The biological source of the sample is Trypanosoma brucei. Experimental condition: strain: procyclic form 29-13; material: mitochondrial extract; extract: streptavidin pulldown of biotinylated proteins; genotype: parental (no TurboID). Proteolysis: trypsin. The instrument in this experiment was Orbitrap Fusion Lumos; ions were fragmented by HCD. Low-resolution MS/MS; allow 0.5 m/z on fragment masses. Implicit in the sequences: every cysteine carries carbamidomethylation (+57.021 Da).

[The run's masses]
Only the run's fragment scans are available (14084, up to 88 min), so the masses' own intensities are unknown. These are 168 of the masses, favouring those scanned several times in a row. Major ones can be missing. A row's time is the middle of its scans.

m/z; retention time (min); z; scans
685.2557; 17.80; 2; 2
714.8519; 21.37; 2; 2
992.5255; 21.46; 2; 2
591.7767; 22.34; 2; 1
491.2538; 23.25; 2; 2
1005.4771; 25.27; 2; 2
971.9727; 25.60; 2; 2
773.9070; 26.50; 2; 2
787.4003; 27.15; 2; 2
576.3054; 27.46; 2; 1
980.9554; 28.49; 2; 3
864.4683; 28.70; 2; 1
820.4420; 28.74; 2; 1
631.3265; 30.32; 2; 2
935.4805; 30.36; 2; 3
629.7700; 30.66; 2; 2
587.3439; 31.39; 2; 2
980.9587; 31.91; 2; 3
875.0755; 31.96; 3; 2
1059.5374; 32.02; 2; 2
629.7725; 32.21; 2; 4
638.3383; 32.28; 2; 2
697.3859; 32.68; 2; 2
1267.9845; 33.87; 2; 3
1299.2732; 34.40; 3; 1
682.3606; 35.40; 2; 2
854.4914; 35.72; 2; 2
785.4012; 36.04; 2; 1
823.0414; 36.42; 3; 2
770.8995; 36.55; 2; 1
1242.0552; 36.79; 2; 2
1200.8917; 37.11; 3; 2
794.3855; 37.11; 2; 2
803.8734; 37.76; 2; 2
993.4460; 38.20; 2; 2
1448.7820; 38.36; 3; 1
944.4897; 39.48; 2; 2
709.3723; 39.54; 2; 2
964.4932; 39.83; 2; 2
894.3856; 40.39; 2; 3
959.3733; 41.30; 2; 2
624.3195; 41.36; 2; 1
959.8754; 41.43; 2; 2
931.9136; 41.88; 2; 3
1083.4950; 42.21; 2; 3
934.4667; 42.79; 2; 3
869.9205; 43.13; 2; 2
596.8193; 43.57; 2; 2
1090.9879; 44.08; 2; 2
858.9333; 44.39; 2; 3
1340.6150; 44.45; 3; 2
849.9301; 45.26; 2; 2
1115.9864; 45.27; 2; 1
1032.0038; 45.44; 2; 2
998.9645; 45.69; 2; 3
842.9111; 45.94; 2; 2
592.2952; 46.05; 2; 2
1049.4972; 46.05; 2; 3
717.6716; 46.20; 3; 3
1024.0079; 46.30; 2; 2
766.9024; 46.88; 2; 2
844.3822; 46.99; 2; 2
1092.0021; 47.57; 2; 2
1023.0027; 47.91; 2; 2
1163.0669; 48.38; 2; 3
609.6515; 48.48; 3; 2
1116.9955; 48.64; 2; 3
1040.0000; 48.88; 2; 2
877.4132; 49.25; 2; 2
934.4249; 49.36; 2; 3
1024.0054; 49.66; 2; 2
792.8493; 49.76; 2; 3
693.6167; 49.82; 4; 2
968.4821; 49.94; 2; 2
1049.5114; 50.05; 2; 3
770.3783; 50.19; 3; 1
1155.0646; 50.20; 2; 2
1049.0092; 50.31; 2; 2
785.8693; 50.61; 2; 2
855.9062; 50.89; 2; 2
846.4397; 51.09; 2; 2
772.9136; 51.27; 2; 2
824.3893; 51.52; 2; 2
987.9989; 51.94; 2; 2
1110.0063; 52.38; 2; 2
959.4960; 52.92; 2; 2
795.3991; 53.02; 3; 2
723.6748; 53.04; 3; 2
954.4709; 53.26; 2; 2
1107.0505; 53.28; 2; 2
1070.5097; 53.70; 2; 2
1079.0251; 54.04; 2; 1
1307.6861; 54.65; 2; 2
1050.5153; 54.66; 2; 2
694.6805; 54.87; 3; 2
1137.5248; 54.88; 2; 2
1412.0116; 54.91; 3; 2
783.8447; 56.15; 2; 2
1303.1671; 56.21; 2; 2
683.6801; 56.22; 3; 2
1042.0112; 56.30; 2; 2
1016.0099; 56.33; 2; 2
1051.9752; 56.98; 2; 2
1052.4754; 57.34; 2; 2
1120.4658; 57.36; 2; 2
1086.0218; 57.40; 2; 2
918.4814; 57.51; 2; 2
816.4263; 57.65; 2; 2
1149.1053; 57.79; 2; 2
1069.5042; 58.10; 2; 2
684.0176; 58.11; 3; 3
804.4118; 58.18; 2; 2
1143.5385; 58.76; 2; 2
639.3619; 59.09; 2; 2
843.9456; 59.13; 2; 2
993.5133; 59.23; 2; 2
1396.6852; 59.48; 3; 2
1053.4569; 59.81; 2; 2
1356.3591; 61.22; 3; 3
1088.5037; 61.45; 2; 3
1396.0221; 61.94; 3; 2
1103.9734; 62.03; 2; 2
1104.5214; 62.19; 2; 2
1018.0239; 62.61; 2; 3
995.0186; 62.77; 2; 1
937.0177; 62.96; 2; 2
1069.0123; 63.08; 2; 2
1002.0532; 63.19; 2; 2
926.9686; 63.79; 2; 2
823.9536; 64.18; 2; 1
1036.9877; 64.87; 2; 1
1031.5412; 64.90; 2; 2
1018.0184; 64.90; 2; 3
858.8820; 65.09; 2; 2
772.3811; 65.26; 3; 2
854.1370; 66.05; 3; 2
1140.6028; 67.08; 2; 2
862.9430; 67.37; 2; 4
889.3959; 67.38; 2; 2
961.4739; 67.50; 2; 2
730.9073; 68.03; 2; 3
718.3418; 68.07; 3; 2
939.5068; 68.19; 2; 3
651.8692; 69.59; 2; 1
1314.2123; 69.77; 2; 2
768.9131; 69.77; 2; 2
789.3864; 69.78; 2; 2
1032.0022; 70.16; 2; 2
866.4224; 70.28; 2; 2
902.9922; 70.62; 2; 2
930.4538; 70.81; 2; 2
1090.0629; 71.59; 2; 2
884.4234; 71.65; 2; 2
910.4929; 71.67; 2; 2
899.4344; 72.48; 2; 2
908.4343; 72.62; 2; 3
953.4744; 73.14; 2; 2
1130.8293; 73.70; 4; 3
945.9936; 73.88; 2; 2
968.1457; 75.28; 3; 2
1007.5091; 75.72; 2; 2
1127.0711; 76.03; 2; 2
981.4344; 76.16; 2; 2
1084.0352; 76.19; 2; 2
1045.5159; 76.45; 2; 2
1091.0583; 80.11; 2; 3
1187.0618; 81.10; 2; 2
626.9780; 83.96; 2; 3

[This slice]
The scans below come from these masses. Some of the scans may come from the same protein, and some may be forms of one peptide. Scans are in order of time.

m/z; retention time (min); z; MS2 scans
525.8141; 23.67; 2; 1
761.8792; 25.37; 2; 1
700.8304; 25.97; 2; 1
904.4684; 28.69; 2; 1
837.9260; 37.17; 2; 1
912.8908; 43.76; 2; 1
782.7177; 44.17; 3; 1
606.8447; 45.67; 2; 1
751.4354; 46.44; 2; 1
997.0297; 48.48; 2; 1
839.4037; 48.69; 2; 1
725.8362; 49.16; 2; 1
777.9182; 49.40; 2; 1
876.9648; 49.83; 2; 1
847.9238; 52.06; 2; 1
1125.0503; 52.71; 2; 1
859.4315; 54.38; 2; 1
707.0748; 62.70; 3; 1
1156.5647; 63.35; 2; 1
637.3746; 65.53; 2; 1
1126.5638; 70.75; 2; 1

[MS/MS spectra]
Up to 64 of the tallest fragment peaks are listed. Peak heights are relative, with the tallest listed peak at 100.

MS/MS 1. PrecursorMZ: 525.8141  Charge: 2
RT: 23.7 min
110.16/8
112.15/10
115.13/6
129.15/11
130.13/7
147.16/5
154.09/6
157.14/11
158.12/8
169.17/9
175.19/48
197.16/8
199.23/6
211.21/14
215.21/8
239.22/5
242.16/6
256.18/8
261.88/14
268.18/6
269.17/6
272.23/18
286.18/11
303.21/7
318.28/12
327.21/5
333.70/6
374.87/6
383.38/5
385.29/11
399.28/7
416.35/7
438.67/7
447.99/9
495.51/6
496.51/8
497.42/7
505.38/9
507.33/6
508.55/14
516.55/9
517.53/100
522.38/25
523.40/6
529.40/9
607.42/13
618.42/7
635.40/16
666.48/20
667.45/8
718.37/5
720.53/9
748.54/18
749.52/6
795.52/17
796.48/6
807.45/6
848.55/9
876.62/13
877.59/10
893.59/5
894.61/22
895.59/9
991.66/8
Peptide call: RVEHILQR
Confidence: confident
Other contenders: -
Source protein: Uncharacterized protein (Tb09.211.1360, Q38E19)
Annotated peaks:
110.16,Imm-H
129.15,a1
157.14,y1-H2O
175.19,y1
239.22,b2-NH3
256.18,b2
261.88,b4++
286.18,y2-NH3
303.21,y2
318.28,b5++
385.29,b3
399.28,y3-NH3
416.35,y3
447.99,y7++
505.38,b4-NH3
522.38,b4
523.40,b4 isotope
529.40,y4
607.42,a5
618.42,b5-NH3
635.40,b5
666.48,y5
667.45,y5 isotope
720.53,a6
748.54,b6
749.52,b6 isotope
795.52,y6
796.48,y6 isotope
848.55,a7
876.62,b7
894.61,y7
895.59,y7 isotope

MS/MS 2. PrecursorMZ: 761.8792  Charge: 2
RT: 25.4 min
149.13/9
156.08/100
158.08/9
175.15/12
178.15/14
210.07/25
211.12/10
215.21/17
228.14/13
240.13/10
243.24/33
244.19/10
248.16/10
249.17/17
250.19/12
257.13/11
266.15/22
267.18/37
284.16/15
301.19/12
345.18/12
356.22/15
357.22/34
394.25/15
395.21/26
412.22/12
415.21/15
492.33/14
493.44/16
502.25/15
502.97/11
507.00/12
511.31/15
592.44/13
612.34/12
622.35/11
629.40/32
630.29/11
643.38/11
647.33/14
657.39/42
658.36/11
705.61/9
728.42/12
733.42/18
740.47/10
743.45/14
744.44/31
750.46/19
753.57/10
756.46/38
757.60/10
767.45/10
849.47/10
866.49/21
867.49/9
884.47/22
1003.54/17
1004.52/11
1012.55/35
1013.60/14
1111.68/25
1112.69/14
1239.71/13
Peptide call: IENYHVQQVQQH
Confidence: confident
Other contenders: -
Source protein: Sperm-associated antigen 6 (TB927.1.2670, Q4GYV5)
Annotated peaks:
156.08,y1
215.21,a2
243.24,b2
266.15,y2-H2O
267.18,y2-NH3
284.16,y2
357.22,b3
394.25,y3-H2O
395.21,y3-NH3
412.22,y3
492.33,a4
502.25,b4-H2O
511.31,y4
622.35,y5-NH3
629.40,a5
657.39,b5
658.36,b5 isotope
705.61,y11++
728.42,a6
756.46,b6
757.60,b6 isotope
767.45,y6
849.47,y7-NH3
866.49,y7
867.49,y7 isotope
884.47,b7
1003.54,y8
1004.52,y8 isotope
1012.55,b8
1013.60,b8 isotope
1111.68,b9
1112.69,b9 isotope
1239.71,b10

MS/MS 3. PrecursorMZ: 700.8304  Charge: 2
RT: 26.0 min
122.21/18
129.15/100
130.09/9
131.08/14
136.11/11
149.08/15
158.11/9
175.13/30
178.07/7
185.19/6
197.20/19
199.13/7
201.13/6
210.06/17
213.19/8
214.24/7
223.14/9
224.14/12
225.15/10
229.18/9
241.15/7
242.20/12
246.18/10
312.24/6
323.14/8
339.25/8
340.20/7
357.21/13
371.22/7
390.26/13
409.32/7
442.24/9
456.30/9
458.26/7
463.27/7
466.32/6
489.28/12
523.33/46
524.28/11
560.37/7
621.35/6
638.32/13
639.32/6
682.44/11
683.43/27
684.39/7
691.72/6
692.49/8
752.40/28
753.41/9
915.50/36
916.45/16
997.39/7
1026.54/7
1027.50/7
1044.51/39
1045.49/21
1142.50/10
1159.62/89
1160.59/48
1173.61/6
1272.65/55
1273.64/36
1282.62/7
Peptide call: KLDEYNDNYAR
Confidence: confident
Other contenders: -
Source protein: Dynein heavy chain, putative (Tb11.02.0760, Q386I6)
Annotated peaks:
136.11,Imm-Y
158.11,y1-NH3
175.13,y1
224.14,b2-H2O
229.18,y2-NH3
242.20,b2
246.18,y2
339.25,b3-H2O
357.21,b3
409.32,y3
523.33,y4
524.28,y4 isotope
638.32,y5
639.32,y5 isotope
752.40,y6
753.41,y6 isotope
915.50,y7
916.45,y7 isotope
1026.54,y8-H2O
1044.51,y8
1045.49,y8 isotope
1142.50,y9-NH3
1159.62,y9
1160.59,y9 isotope
1272.65,y10
1273.64,y10 isotope

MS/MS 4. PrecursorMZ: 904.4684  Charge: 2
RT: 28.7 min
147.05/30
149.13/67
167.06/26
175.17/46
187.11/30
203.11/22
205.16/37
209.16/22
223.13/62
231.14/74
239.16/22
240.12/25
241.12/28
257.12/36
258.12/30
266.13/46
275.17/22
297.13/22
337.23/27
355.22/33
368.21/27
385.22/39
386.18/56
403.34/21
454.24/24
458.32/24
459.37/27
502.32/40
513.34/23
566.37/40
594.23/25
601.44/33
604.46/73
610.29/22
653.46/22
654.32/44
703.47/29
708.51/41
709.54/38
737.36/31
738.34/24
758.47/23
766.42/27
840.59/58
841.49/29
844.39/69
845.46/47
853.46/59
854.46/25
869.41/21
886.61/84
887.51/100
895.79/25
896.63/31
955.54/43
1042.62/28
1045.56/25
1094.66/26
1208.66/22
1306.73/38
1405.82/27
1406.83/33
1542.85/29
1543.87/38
Peptide call: KHAGGDSLSPQEVVQQK
Confidence: confident
Other contenders: -
Source protein: Dynein heavy chain, putative (Tb11.02.0760, Q386I6)
Annotated peaks:
147.05,y1
257.12,y2-H2O
266.13,b2
275.17,y2
337.23,b3
385.22,y3-H2O
403.34,y3
502.32,y4
566.37,b6
601.44,y5
604.46,b12++
653.46,b7
703.47,b14++
766.42,b8
840.59,y16++
853.46,b9
854.46,b9 isotope
895.79,p-H2O++
955.54,y8
1042.62,y9
1306.73,b13
1405.82,b14
1542.85,y15

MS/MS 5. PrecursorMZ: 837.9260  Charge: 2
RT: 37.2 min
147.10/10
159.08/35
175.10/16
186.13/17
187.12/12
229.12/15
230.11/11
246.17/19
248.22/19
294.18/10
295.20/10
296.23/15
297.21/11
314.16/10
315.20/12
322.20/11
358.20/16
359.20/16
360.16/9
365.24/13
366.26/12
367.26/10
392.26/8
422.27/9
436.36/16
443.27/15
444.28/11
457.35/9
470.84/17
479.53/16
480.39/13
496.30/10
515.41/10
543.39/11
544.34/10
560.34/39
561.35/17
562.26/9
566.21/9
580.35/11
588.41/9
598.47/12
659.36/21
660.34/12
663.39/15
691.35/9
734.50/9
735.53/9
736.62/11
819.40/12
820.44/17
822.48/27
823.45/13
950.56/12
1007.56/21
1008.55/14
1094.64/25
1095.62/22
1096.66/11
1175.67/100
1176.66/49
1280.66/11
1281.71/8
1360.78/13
Peptide call: SVQGKPQQLEEEFR
Confidence: confident
Other contenders: -
Source protein: EF-hand domain-containing family member C2 (Tb05.26K5.190, Q57ZX1)
Annotated peaks:
159.08,a2
175.10,y1
315.20,b3
322.20,y2
580.35,y4 or b6-NH3
588.41,y9++
691.35,y5-H2O
822.48,y6
823.45,y6 isotope
950.56,y7
1175.67,y9
1176.66,y9 isotope
1360.78,y11

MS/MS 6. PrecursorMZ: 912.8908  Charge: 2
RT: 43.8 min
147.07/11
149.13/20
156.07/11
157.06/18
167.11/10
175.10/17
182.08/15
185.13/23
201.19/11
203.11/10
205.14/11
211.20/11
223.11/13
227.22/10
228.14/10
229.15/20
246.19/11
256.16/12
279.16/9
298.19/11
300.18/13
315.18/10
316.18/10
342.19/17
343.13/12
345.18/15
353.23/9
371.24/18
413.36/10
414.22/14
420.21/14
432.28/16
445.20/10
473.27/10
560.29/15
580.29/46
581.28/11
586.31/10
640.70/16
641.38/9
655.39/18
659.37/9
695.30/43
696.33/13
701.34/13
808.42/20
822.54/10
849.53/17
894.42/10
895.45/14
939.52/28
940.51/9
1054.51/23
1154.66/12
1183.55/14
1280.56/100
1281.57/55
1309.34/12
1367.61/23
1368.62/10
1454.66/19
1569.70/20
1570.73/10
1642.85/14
Peptide call: AAIDSSPEDMIDCGSEK
Confidence: confident
Other contenders: -
Source protein: Dynein heavy chain, putative (Tb11.02.0760, Q386I6)
Annotated peaks:
147.07,y1
256.16,b3
353.23,b4-H2O
371.24,b4
420.21,y4
580.29,y5
581.28,y5 isotope
695.30,y6
696.33,y6 isotope
808.42,y7
939.52,y8
940.51,y8 isotope
1054.51,y9
1183.55,y10
1280.56,y11
1281.57,y11 isotope
1367.61,y12
1368.62,y12 isotope
1454.66,y13
1569.70,y14
1570.73,y14 isotope

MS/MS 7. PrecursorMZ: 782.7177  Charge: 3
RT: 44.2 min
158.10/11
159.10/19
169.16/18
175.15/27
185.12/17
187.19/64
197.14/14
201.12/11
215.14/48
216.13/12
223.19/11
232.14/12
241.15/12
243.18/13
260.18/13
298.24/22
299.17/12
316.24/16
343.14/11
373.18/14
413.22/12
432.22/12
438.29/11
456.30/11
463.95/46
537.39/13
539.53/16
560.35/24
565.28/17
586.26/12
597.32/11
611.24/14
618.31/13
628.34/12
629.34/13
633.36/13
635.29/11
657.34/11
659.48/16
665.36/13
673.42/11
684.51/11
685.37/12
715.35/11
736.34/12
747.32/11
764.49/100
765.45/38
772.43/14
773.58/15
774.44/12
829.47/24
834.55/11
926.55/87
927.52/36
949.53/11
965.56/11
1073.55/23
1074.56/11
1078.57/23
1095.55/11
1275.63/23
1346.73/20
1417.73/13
Peptide call: TLTPVTSASAAASDFPGGSNTTHR
Confidence: confident
Other contenders: -
Source protein: Kinesin, putative (Tb07.2F2.620, Q57VI2)
Annotated peaks:
158.10,y1-NH3
175.15,y1
187.19,a2
197.14,b2-H2O
215.14,b2
298.24,b3-H2O
316.24,b3
413.22,y3
463.95,y9++
537.39,y10++
628.34,y5
715.35,y6
772.43,y7
829.47,y8
926.55,y9
927.52,y9 isotope
1073.55,y10
1074.56,y10 isotope
1275.63,y12
1346.73,y13
1417.73,y14

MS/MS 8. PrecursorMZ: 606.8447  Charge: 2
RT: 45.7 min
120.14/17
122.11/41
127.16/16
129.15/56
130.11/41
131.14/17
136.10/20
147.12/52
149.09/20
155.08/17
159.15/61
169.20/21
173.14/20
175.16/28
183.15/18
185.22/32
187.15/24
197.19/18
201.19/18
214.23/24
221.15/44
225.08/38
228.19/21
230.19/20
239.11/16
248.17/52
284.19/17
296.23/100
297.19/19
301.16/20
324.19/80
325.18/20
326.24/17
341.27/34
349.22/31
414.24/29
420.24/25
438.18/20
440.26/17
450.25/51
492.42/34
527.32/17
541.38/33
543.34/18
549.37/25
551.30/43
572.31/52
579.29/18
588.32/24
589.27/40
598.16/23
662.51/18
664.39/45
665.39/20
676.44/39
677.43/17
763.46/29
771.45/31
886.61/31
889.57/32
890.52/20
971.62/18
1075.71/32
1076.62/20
Peptide call: HWNLLVTTTK
Confidence: confident
Other contenders: -
Source protein: Dynein heavy chain, putative (Tb11.02.0760, Q386I6)
Annotated peaks:
129.15,y1-H2O
147.12,y1
159.15,Imm-W
230.19,y2-H2O
248.17,y2
296.23,a2
324.19,b2
349.22,y3
420.24,b3-H2O
438.18,b3
450.25,y4
549.37,y5
551.30,b4
598.16,p-H2O++
662.51,y6
664.39,b5
665.39,b5 isotope
763.46,b6
889.57,y8
890.52,y8 isotope
1075.71,y9
1076.62,y9 isotope

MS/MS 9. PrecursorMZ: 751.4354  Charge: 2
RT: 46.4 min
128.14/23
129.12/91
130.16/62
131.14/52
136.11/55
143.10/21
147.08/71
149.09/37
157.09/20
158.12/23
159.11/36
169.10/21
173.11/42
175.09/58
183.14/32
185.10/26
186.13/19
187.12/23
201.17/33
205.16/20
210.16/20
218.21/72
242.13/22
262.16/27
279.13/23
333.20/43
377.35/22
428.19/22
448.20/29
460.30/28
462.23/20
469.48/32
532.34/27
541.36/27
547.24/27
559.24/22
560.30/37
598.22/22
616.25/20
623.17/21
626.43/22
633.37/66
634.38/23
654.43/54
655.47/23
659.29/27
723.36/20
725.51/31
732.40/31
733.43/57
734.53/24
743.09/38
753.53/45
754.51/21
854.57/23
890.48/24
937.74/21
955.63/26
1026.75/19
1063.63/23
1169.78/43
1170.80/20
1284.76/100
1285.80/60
Peptide call: RLGTILVTTVDDAK
Confidence: confident
Other contenders: -
Source protein: Dynein heavy chain, putative (Tb11.02.0760, Q386I6)
Annotated peaks:
129.12,a1
147.08,y1
201.17,y2-NH3
218.21,y2
242.13,a2
333.20,y3
377.35,b7++
428.19,b4
448.20,y4
541.36,b5
547.24,y5
626.43,a6
654.43,b6
655.47,b6 isotope
753.53,b7
754.51,b7 isotope
854.57,b8
955.63,b9
1169.78,b11
1170.80,b11 isotope
1284.76,b12
1285.80,b12 isotope

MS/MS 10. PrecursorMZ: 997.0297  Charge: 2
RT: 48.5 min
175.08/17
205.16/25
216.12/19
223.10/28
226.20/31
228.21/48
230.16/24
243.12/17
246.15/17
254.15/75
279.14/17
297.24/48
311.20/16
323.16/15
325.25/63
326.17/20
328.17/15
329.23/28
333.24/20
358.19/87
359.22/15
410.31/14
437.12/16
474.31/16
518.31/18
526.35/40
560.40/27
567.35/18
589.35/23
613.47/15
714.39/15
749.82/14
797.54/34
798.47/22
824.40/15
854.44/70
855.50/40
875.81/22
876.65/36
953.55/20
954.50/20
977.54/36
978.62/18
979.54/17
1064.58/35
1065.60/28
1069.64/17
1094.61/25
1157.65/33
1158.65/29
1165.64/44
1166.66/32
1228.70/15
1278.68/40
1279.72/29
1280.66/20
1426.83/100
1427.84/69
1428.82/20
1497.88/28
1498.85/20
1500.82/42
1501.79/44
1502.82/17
Peptide call: LEPGVAPTAGFVGPSSPAPGGK
Confidence: confident
Other contenders: -
Source protein: Kinesin, putative (Tb07.2F2.620, Q57VI2)
Annotated peaks:
243.12,b2
358.19,y4
359.22,y4 isotope
526.35,y6
567.35,b6
613.47,y7
749.82,y17++
797.54,y9
798.47,y9 isotope
854.44,y10
855.50,y10 isotope
953.55,y11
1157.65,y13
1158.65,y13 isotope
1228.70,y14
1426.83,y16
1427.84,y16 isotope
1497.88,y17
1498.85,y17 isotope

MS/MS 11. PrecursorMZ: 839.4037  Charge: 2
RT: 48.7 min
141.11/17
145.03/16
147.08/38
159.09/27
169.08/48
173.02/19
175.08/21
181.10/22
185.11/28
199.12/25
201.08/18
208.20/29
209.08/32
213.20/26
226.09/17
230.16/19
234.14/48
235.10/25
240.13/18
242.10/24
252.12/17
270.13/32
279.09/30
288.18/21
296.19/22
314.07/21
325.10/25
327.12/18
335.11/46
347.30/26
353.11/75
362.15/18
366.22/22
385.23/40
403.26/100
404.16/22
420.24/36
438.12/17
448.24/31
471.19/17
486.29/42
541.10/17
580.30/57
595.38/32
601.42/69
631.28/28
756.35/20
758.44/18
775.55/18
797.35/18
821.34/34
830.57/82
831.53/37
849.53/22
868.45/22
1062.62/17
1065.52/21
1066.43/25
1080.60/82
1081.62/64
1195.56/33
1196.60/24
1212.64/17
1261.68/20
Peptide call: QPGSIDPDASDFTLSK
Confidence: confident
Other contenders: -
Source protein: Dynein heavy chain, putative (Tb11.02.0760, Q386I6)
Annotated peaks:
147.08,y1
208.20,b2-H2O
209.08,b2-NH3
226.09,b2
234.14,y2
347.30,y3
353.11,b4-NH3
448.24,y4
580.30,b6-H2O
595.38,y5
775.55,y15++
797.35,y7
830.57,p-H2O++
868.45,y8
1065.52,b11-H2O
1066.43,b11-NH3
1080.60,y10
1081.62,y10 isotope
1195.56,y11
1196.60,y11 isotope

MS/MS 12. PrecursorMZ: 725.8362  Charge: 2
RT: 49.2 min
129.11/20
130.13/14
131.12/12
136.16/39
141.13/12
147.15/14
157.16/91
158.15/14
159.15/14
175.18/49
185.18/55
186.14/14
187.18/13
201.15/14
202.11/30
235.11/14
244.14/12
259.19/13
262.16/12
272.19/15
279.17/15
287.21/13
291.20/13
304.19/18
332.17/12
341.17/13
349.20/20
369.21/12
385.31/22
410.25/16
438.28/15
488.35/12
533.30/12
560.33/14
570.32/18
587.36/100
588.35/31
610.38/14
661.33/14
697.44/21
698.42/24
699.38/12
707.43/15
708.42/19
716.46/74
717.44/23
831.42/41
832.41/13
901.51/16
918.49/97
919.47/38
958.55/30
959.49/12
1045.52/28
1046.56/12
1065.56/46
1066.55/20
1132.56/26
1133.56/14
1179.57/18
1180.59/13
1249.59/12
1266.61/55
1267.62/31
Peptide call: ALSNFSDEPWER
Confidence: confident
Other contenders: -
Source protein: Dynein heavy chain, putative (Tb11.02.0760, Q386I6)
Annotated peaks:
157.16,a2
159.15,Imm-W
175.18,y1
185.18,b2
244.14,a3
272.19,b3
287.21,y2-NH3
304.19,y2
369.21,b4-NH3
533.30,b5
570.32,y4-NH3
587.36,y4
588.35,y4 isotope
698.42,y5-H2O
707.43,a7
716.46,y5
717.44,y5 isotope
831.42,y6
832.41,y6 isotope
918.49,y7
919.47,y7 isotope
1065.56,y8
1066.55,y8 isotope
1179.57,y9
1180.59,y9 isotope
1249.59,y10-NH3
1266.61,y10
1267.62,y10 isotope

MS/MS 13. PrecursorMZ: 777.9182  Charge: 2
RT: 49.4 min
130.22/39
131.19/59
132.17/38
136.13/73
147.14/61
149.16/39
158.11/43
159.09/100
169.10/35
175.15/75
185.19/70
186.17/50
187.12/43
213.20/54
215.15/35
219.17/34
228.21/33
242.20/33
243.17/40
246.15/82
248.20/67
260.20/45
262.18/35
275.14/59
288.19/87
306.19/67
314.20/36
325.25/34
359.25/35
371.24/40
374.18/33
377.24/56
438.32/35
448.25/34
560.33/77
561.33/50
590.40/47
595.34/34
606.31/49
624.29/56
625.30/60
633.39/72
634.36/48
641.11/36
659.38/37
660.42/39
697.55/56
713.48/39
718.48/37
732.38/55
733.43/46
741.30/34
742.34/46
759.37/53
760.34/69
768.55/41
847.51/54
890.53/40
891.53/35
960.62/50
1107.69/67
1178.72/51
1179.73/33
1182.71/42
Peptide call: ASFAAFLEKDQVTK
Confidence: confident
Other contenders: -
Source protein: Dynein heavy chain, putative (Tb11.02.0760, Q386I6)
Annotated peaks:
131.19,a2
147.14,y1
159.09,b2
248.20,y2
288.19,b3-H2O
306.19,b3
359.25,b4-H2O
377.24,b4
448.25,b5
590.40,y5
595.34,b6
718.48,y6
847.51,y7
960.62,y8
1107.69,y9
1178.72,y10
1179.73,y10 isotope

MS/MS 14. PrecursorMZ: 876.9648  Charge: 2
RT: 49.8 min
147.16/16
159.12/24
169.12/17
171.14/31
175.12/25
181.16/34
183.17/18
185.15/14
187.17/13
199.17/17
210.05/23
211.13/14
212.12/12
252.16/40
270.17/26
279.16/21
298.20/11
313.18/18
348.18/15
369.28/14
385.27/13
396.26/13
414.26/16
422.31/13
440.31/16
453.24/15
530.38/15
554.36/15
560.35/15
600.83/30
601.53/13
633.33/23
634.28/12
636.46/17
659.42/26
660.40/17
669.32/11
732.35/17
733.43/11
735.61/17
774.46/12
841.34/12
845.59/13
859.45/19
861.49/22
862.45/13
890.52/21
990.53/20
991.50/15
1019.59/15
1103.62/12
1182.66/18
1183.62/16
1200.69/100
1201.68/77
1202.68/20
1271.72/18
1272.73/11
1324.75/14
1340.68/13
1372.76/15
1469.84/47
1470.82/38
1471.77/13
Peptide call: VAIPTAPLESDEINGAR
Confidence: confident
Other contenders: -
Source protein: Kinesin, putative (Tb07.2F2.620, Q57VI2)
Annotated peaks:
171.14,b2
175.12,y1
530.38,y5
600.83,y11++
636.46,y12++
659.42,y6
774.46,y7
861.49,y8
862.45,y8 isotope
990.53,y9
991.50,y9 isotope
1103.62,y10
1182.66,y11-H2O
1200.69,y11
1201.68,y11 isotope
1271.72,y12
1272.73,y12 isotope
1372.76,y13
1469.84,y14
1470.82,y14 isotope

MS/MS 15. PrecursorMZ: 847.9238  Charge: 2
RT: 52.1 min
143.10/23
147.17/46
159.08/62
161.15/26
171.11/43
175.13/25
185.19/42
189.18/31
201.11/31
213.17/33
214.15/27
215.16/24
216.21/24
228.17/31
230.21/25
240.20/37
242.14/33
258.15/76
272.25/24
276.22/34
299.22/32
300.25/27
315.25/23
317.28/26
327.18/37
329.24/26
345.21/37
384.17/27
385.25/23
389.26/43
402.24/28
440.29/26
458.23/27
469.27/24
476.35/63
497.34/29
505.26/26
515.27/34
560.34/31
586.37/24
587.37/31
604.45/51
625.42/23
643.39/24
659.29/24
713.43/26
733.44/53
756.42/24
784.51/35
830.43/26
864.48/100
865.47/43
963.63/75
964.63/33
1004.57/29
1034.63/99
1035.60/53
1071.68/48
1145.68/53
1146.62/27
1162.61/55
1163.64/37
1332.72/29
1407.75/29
Peptide call: TSSSGLQAVMEQSLEK
Confidence: confident
Other contenders: -
Source protein: Dynein heavy chain, putative (Tb11.02.0760, Q386I6)
Annotated peaks:
147.17,y1
161.15,a2
171.11,b2-H2O
189.18,b2
258.15,b3-H2O
276.22,y2 or b3
345.21,b4-H2O
389.26,y3
402.24,b5-H2O
458.23,y4-H2O
476.35,y4
505.26,a6
515.27,b6-H2O
586.37,y5-H2O
604.45,y5
643.39,b7-H2O
733.44,y6
864.48,y7
865.47,y7 isotope
963.63,y8
964.63,y8 isotope
1034.63,y9
1035.60,y9 isotope
1162.61,y10
1163.64,y10 isotope
1332.72,y12

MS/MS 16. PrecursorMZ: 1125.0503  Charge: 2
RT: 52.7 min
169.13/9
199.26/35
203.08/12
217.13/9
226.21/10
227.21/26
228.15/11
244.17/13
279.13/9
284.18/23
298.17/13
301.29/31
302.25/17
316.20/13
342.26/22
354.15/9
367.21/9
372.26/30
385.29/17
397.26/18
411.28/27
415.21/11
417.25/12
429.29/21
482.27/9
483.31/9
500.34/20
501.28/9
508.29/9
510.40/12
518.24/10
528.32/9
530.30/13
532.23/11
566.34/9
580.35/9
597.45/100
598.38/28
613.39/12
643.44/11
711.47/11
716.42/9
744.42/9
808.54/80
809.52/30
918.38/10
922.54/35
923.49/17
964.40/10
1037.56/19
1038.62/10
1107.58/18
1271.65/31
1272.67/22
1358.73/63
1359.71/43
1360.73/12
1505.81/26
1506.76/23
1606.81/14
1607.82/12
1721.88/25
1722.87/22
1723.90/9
Peptide call: IIDSVDTFSFSDNPNPQAGPK
Confidence: confident
Other contenders: -
Source protein: Dynein heavy chain, putative (Tb11.02.0760, Q386I6)
Annotated peaks:
199.26,a2
226.21,y2-H2O
227.21,b2
244.17,y2
284.18,y3-NH3
301.29,y3
342.26,b3
372.26,y4
411.28,b4-H2O
429.29,b4
482.27,y5-H2O
500.34,y5
510.40,b5-H2O or y10-H2O++
528.32,b5
580.35,y6-NH3
597.45,y6
598.38,y6 isotope
643.44,b6
711.47,y7
716.42,a7
744.42,b7
808.54,y8
809.52,y8 isotope
922.54,y9
923.49,y9 isotope
1037.56,y10
1038.62,y10 isotope
1107.58,b10-H2O or y11-NH3
1271.65,y12
1272.67,y12 isotope
1358.73,y13
1359.71,y13 isotope
1505.81,y14
1506.76,y14 isotope
1606.81,y15
1607.82,y15 isotope
1721.88,y16
1722.87,y16 isotope

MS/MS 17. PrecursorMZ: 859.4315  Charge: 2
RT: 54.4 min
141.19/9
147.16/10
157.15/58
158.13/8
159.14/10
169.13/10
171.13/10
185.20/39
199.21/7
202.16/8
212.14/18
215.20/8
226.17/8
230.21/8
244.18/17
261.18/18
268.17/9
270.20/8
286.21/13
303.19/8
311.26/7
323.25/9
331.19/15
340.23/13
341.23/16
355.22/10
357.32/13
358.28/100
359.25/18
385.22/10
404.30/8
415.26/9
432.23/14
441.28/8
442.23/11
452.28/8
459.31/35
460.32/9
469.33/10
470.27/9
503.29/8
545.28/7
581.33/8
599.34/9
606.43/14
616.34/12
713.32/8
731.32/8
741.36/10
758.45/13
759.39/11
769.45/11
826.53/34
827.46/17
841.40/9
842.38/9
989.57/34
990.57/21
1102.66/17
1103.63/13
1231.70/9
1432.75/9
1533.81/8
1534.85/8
Peptide call: AITSNELYGYFTPNK
Confidence: confident
Other contenders: -
Source protein: Dynein heavy chain, putative (Tb11.02.0760, Q386I6)
Annotated peaks:
147.16,y1
157.15,a2
185.20,b2
244.18,y2-NH3
261.18,y2
268.17,b3-H2O
286.21,b3
340.23,y3-H2O
341.23,y3-NH3
355.22,b4-H2O
358.28,y3
359.25,y3 isotope
441.28,y4-H2O
442.23,y4-NH3
459.31,y4
460.32,y4 isotope
469.33,b5-H2O
599.34,b6-NH3
606.43,y5
616.34,b6
758.45,y13-H2O++
769.45,y6
826.53,y7
827.46,y7 isotope
989.57,y8
990.57,y8 isotope
1102.66,y9
1103.63,y9 isotope
1231.70,y10
1432.75,y12
1533.81,y13
1534.85,y13 isotope

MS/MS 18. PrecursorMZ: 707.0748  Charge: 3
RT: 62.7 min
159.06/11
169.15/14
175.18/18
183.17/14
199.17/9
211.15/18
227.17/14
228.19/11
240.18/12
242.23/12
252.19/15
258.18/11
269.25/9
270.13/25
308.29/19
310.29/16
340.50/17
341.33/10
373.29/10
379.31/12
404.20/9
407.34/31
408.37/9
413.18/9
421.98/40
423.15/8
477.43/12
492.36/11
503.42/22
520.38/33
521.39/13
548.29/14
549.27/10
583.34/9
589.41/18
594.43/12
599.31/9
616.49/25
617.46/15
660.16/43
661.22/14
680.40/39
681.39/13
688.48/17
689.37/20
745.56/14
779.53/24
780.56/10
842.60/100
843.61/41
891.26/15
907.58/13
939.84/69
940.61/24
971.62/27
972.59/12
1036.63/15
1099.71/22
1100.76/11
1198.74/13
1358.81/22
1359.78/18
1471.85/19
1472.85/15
Peptide call: GAIPPLVLCVQEPELSLKR
Confidence: confident
Other contenders: -
Source protein: Sperm-associated antigen 6 (TB927.1.2670, Q4GYV5)
Annotated peaks:
175.18,y1
242.23,b3
373.29,y6++
421.98,y7++
503.42,y4
594.43,y15+++
616.49,y5
745.56,y6
842.60,y7
843.61,y7 isotope
891.26,y15++
939.84,y16++
971.62,y8
972.59,y8 isotope
1099.71,y9
1100.76,y9 isotope
1198.74,y10
1358.81,y11
1359.78,y11 isotope
1471.85,y12
1472.85,y12 isotope

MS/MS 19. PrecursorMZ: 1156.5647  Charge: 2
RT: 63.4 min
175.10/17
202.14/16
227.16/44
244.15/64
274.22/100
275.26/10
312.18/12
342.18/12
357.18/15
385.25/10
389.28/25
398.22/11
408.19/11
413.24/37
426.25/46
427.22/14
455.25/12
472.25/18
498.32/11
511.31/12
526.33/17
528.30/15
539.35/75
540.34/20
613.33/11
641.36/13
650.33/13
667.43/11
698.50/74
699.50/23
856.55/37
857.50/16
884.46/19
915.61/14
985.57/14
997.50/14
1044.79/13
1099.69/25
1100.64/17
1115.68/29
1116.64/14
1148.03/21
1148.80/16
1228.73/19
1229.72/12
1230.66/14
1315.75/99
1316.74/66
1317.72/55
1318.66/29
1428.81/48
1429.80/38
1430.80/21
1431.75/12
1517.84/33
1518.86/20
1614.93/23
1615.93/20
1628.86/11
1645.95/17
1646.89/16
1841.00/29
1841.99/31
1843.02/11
Peptide call: DQLDPEWISENEGTPLVDVR
Confidence: confident
Other contenders: -
Source protein: Dynein heavy chain, putative (Tb11.02.0760, Q386I6)
Annotated peaks:
175.10,y1
227.16,b2-NH3
244.15,b2
274.22,y2
357.18,b3
389.28,y3
455.25,b4-NH3
472.25,b4
698.50,y6
699.50,y6 isotope
856.55,y8
857.50,y8 isotope
884.46,b7
985.57,y9
997.50,b8
1099.69,y10
1100.64,y10 isotope
1228.73,y11
1229.72,y11 isotope
1315.75,y12
1316.74,y12 isotope
1428.81,y13
1429.80,y13 isotope
1614.93,y14
1615.93,y14 isotope
1841.00,y16
1841.99,y16 isotope

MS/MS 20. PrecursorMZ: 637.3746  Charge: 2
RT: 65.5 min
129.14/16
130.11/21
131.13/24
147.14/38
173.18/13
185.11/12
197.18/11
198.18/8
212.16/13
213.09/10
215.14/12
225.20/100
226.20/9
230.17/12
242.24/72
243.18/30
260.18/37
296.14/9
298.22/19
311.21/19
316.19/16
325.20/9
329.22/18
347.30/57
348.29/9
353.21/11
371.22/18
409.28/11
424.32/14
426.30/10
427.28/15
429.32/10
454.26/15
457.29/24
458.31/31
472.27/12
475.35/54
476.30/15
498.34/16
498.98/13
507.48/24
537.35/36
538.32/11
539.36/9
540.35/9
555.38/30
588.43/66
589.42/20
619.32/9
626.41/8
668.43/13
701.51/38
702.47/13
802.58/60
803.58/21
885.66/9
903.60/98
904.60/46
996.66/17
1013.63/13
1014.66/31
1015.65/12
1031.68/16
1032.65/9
Peptide call: (ac)-SLQTTLIQSIK
Confidence: confident
Other contenders: -
Source protein: Uncharacterized protein (Tb09.211.1360, Q38E19)
Annotated peaks:
129.14,y1-H2O
130.11,b1
147.14,y1
215.14,a2
225.20,b2-H2O
242.24,y2-H2O
260.18,y2
329.22,y3-H2O
347.30,y3
353.21,b3-H2O
371.22,b3
454.26,b4-H2O
457.29,y4-H2O
458.31,y4-NH3
472.27,b4
475.35,y4
476.30,y4 isotope
588.43,y5
589.42,y5 isotope
668.43,b6-H2O
701.51,y6
702.47,y6 isotope
802.58,y7
803.58,y7 isotope
903.60,y8
904.60,y8 isotope
996.66,b9-H2O
1013.63,y9-H2O
1014.66,b9
1015.65,b9 isotope
1031.68,y9
1032.65,y9 isotope

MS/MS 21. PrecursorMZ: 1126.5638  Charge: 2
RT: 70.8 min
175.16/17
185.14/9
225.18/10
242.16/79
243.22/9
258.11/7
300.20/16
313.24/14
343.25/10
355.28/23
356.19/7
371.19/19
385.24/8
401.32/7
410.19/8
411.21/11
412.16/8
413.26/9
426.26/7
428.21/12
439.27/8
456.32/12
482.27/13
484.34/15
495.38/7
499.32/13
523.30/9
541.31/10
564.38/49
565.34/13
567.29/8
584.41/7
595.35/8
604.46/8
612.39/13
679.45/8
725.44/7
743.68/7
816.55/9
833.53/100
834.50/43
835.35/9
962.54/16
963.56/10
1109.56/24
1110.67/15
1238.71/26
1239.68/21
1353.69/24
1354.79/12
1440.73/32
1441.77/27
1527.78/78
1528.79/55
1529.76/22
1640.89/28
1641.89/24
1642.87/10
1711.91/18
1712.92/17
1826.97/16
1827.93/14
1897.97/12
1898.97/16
Peptide call: LQLADALSSDEFEPGDYIIR
Confidence: confident
Other contenders: -
Source protein: Protein kinase A regulatory subunit (Tb11.02.2210, Q385V6)
Annotated peaks:
175.16,y1
225.18,b2-NH3
242.16,b2
355.28,b3
356.19,b3 isotope
401.32,y3
426.26,b4
523.30,b5-H2O
541.31,b5
564.38,y4
565.34,y4 isotope
584.41,a6
595.35,b6-NH3
612.39,b6
679.45,y5
725.44,b7
816.55,y7-NH3
833.53,y7
834.50,y7 isotope
962.54,y8
963.56,y8 isotope
1109.56,y9
1110.67,y9 isotope
1238.71,y10
1239.68,y10 isotope
1353.69,y11
1354.79,y11 isotope
1440.73,y12
1441.77,y12 isotope
1527.78,y13
1528.79,y13 isotope
1640.89,y14
1641.89,y14 isotope
1711.91,y15
1712.92,y15 isotope
1826.97,y16
1827.93,y16 isotope
1897.97,y17
1898.97,y17 isotope

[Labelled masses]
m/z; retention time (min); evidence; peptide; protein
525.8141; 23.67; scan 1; RVEHILQR; Uncharacterized protein (Q38E19)
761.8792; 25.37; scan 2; IENYHVQQVQQH; Sperm-associated antigen 6 (Q4GYV5)
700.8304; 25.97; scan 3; KLDEYNDNYAR; Dynein heavy chain, putative (Q386I6)
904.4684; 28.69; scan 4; KHAGGDSLSPQEVVQQK; Dynein heavy chain, putative (Q386I6)
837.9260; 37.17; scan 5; SVQGKPQQLEEEFR; Tb05.26K5.190
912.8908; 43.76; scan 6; AAIDSSPEDMIDCGSEK; Dynein heavy chain, putative (Q386I6)
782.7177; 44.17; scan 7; TLTPVTSASAAASDFPGGSNTTHR; Tb07.2F2.620
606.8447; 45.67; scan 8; HWNLLVTTTK; Dynein heavy chain, putative (Q386I6)
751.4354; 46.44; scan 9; RLGTILVTTVDDAK; Dynein heavy chain, putative (Q386I6)
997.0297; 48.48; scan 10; LEPGVAPTAGFVGPSSPAPGGK; Tb07.2F2.620
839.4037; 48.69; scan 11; QPGSIDPDASDFTLSK; Dynein heavy chain, putative (Q386I6)
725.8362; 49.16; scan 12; ALSNFSDEPWER; Dynein heavy chain, putative (Q386I6)
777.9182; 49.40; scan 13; ASFAAFLEKDQVTK; Dynein heavy chain, putative (Q386I6)
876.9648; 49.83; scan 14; VAIPTAPLESDEINGAR; Tb07.2F2.620
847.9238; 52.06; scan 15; TSSSGLQAVMEQSLEK; Dynein heavy chain, putative (Q386I6)
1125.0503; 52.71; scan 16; IIDSVDTFSFSDNPNPQAGPK; Dynein heavy chain, putative (Q386I6)
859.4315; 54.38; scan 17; AITSNELYGYFTPNK; Dynein heavy chain, putative (Q386I6)
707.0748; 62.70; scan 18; GAIPPLVLCVQEPELSLKR; Sperm-associated antigen 6 (Q4GYV5)
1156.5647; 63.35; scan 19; DQLDPEWISENEGTPLVDVR; Dynein heavy chain, putative (Q386I6)
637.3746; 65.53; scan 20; (ac)-SLQTTLIQSIK; Uncharacterized protein (Q38E19)
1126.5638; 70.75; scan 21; LQLADALSSDEFEPGDYIIR; Protein kinase A regulatory subunit (Q385V6)

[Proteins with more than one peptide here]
- Scans 1 and 20: 2 peptides of Uncharacterized protein (Tb09.211.1360, Q38E19). These scans cover residues 2-12 and 54-61 of its 152 residues.
- Scans 2 and 18: 2 peptides of Sperm-associated antigen 6 (TB927.1.2670, Q4GYV5). These scans cover residues 167-185 and 502-513 of its 513 residues.
- Scans 3, 4, 6, 8, 9, 11, 12, 13, 15, 16, 17 and 19: 12 peptides of Dynein heavy chain, putative (Tb11.02.0760, Q386I6). These scans cover residues 207-223, 508-521, 909-928, 1033-1046, 1421-1446, 1681-1701, 2240-2254, 2579-2594, 2852-2862, 4199-4210 and 4377-4393 of its 4658 residues.
- Scans 7, 10 and 14: 3 peptides of Kinesin, putative (Tb07.2F2.620, Q57VI2). These scans cover residues 425-441, 605-628 and 664-685 of its 891 residues.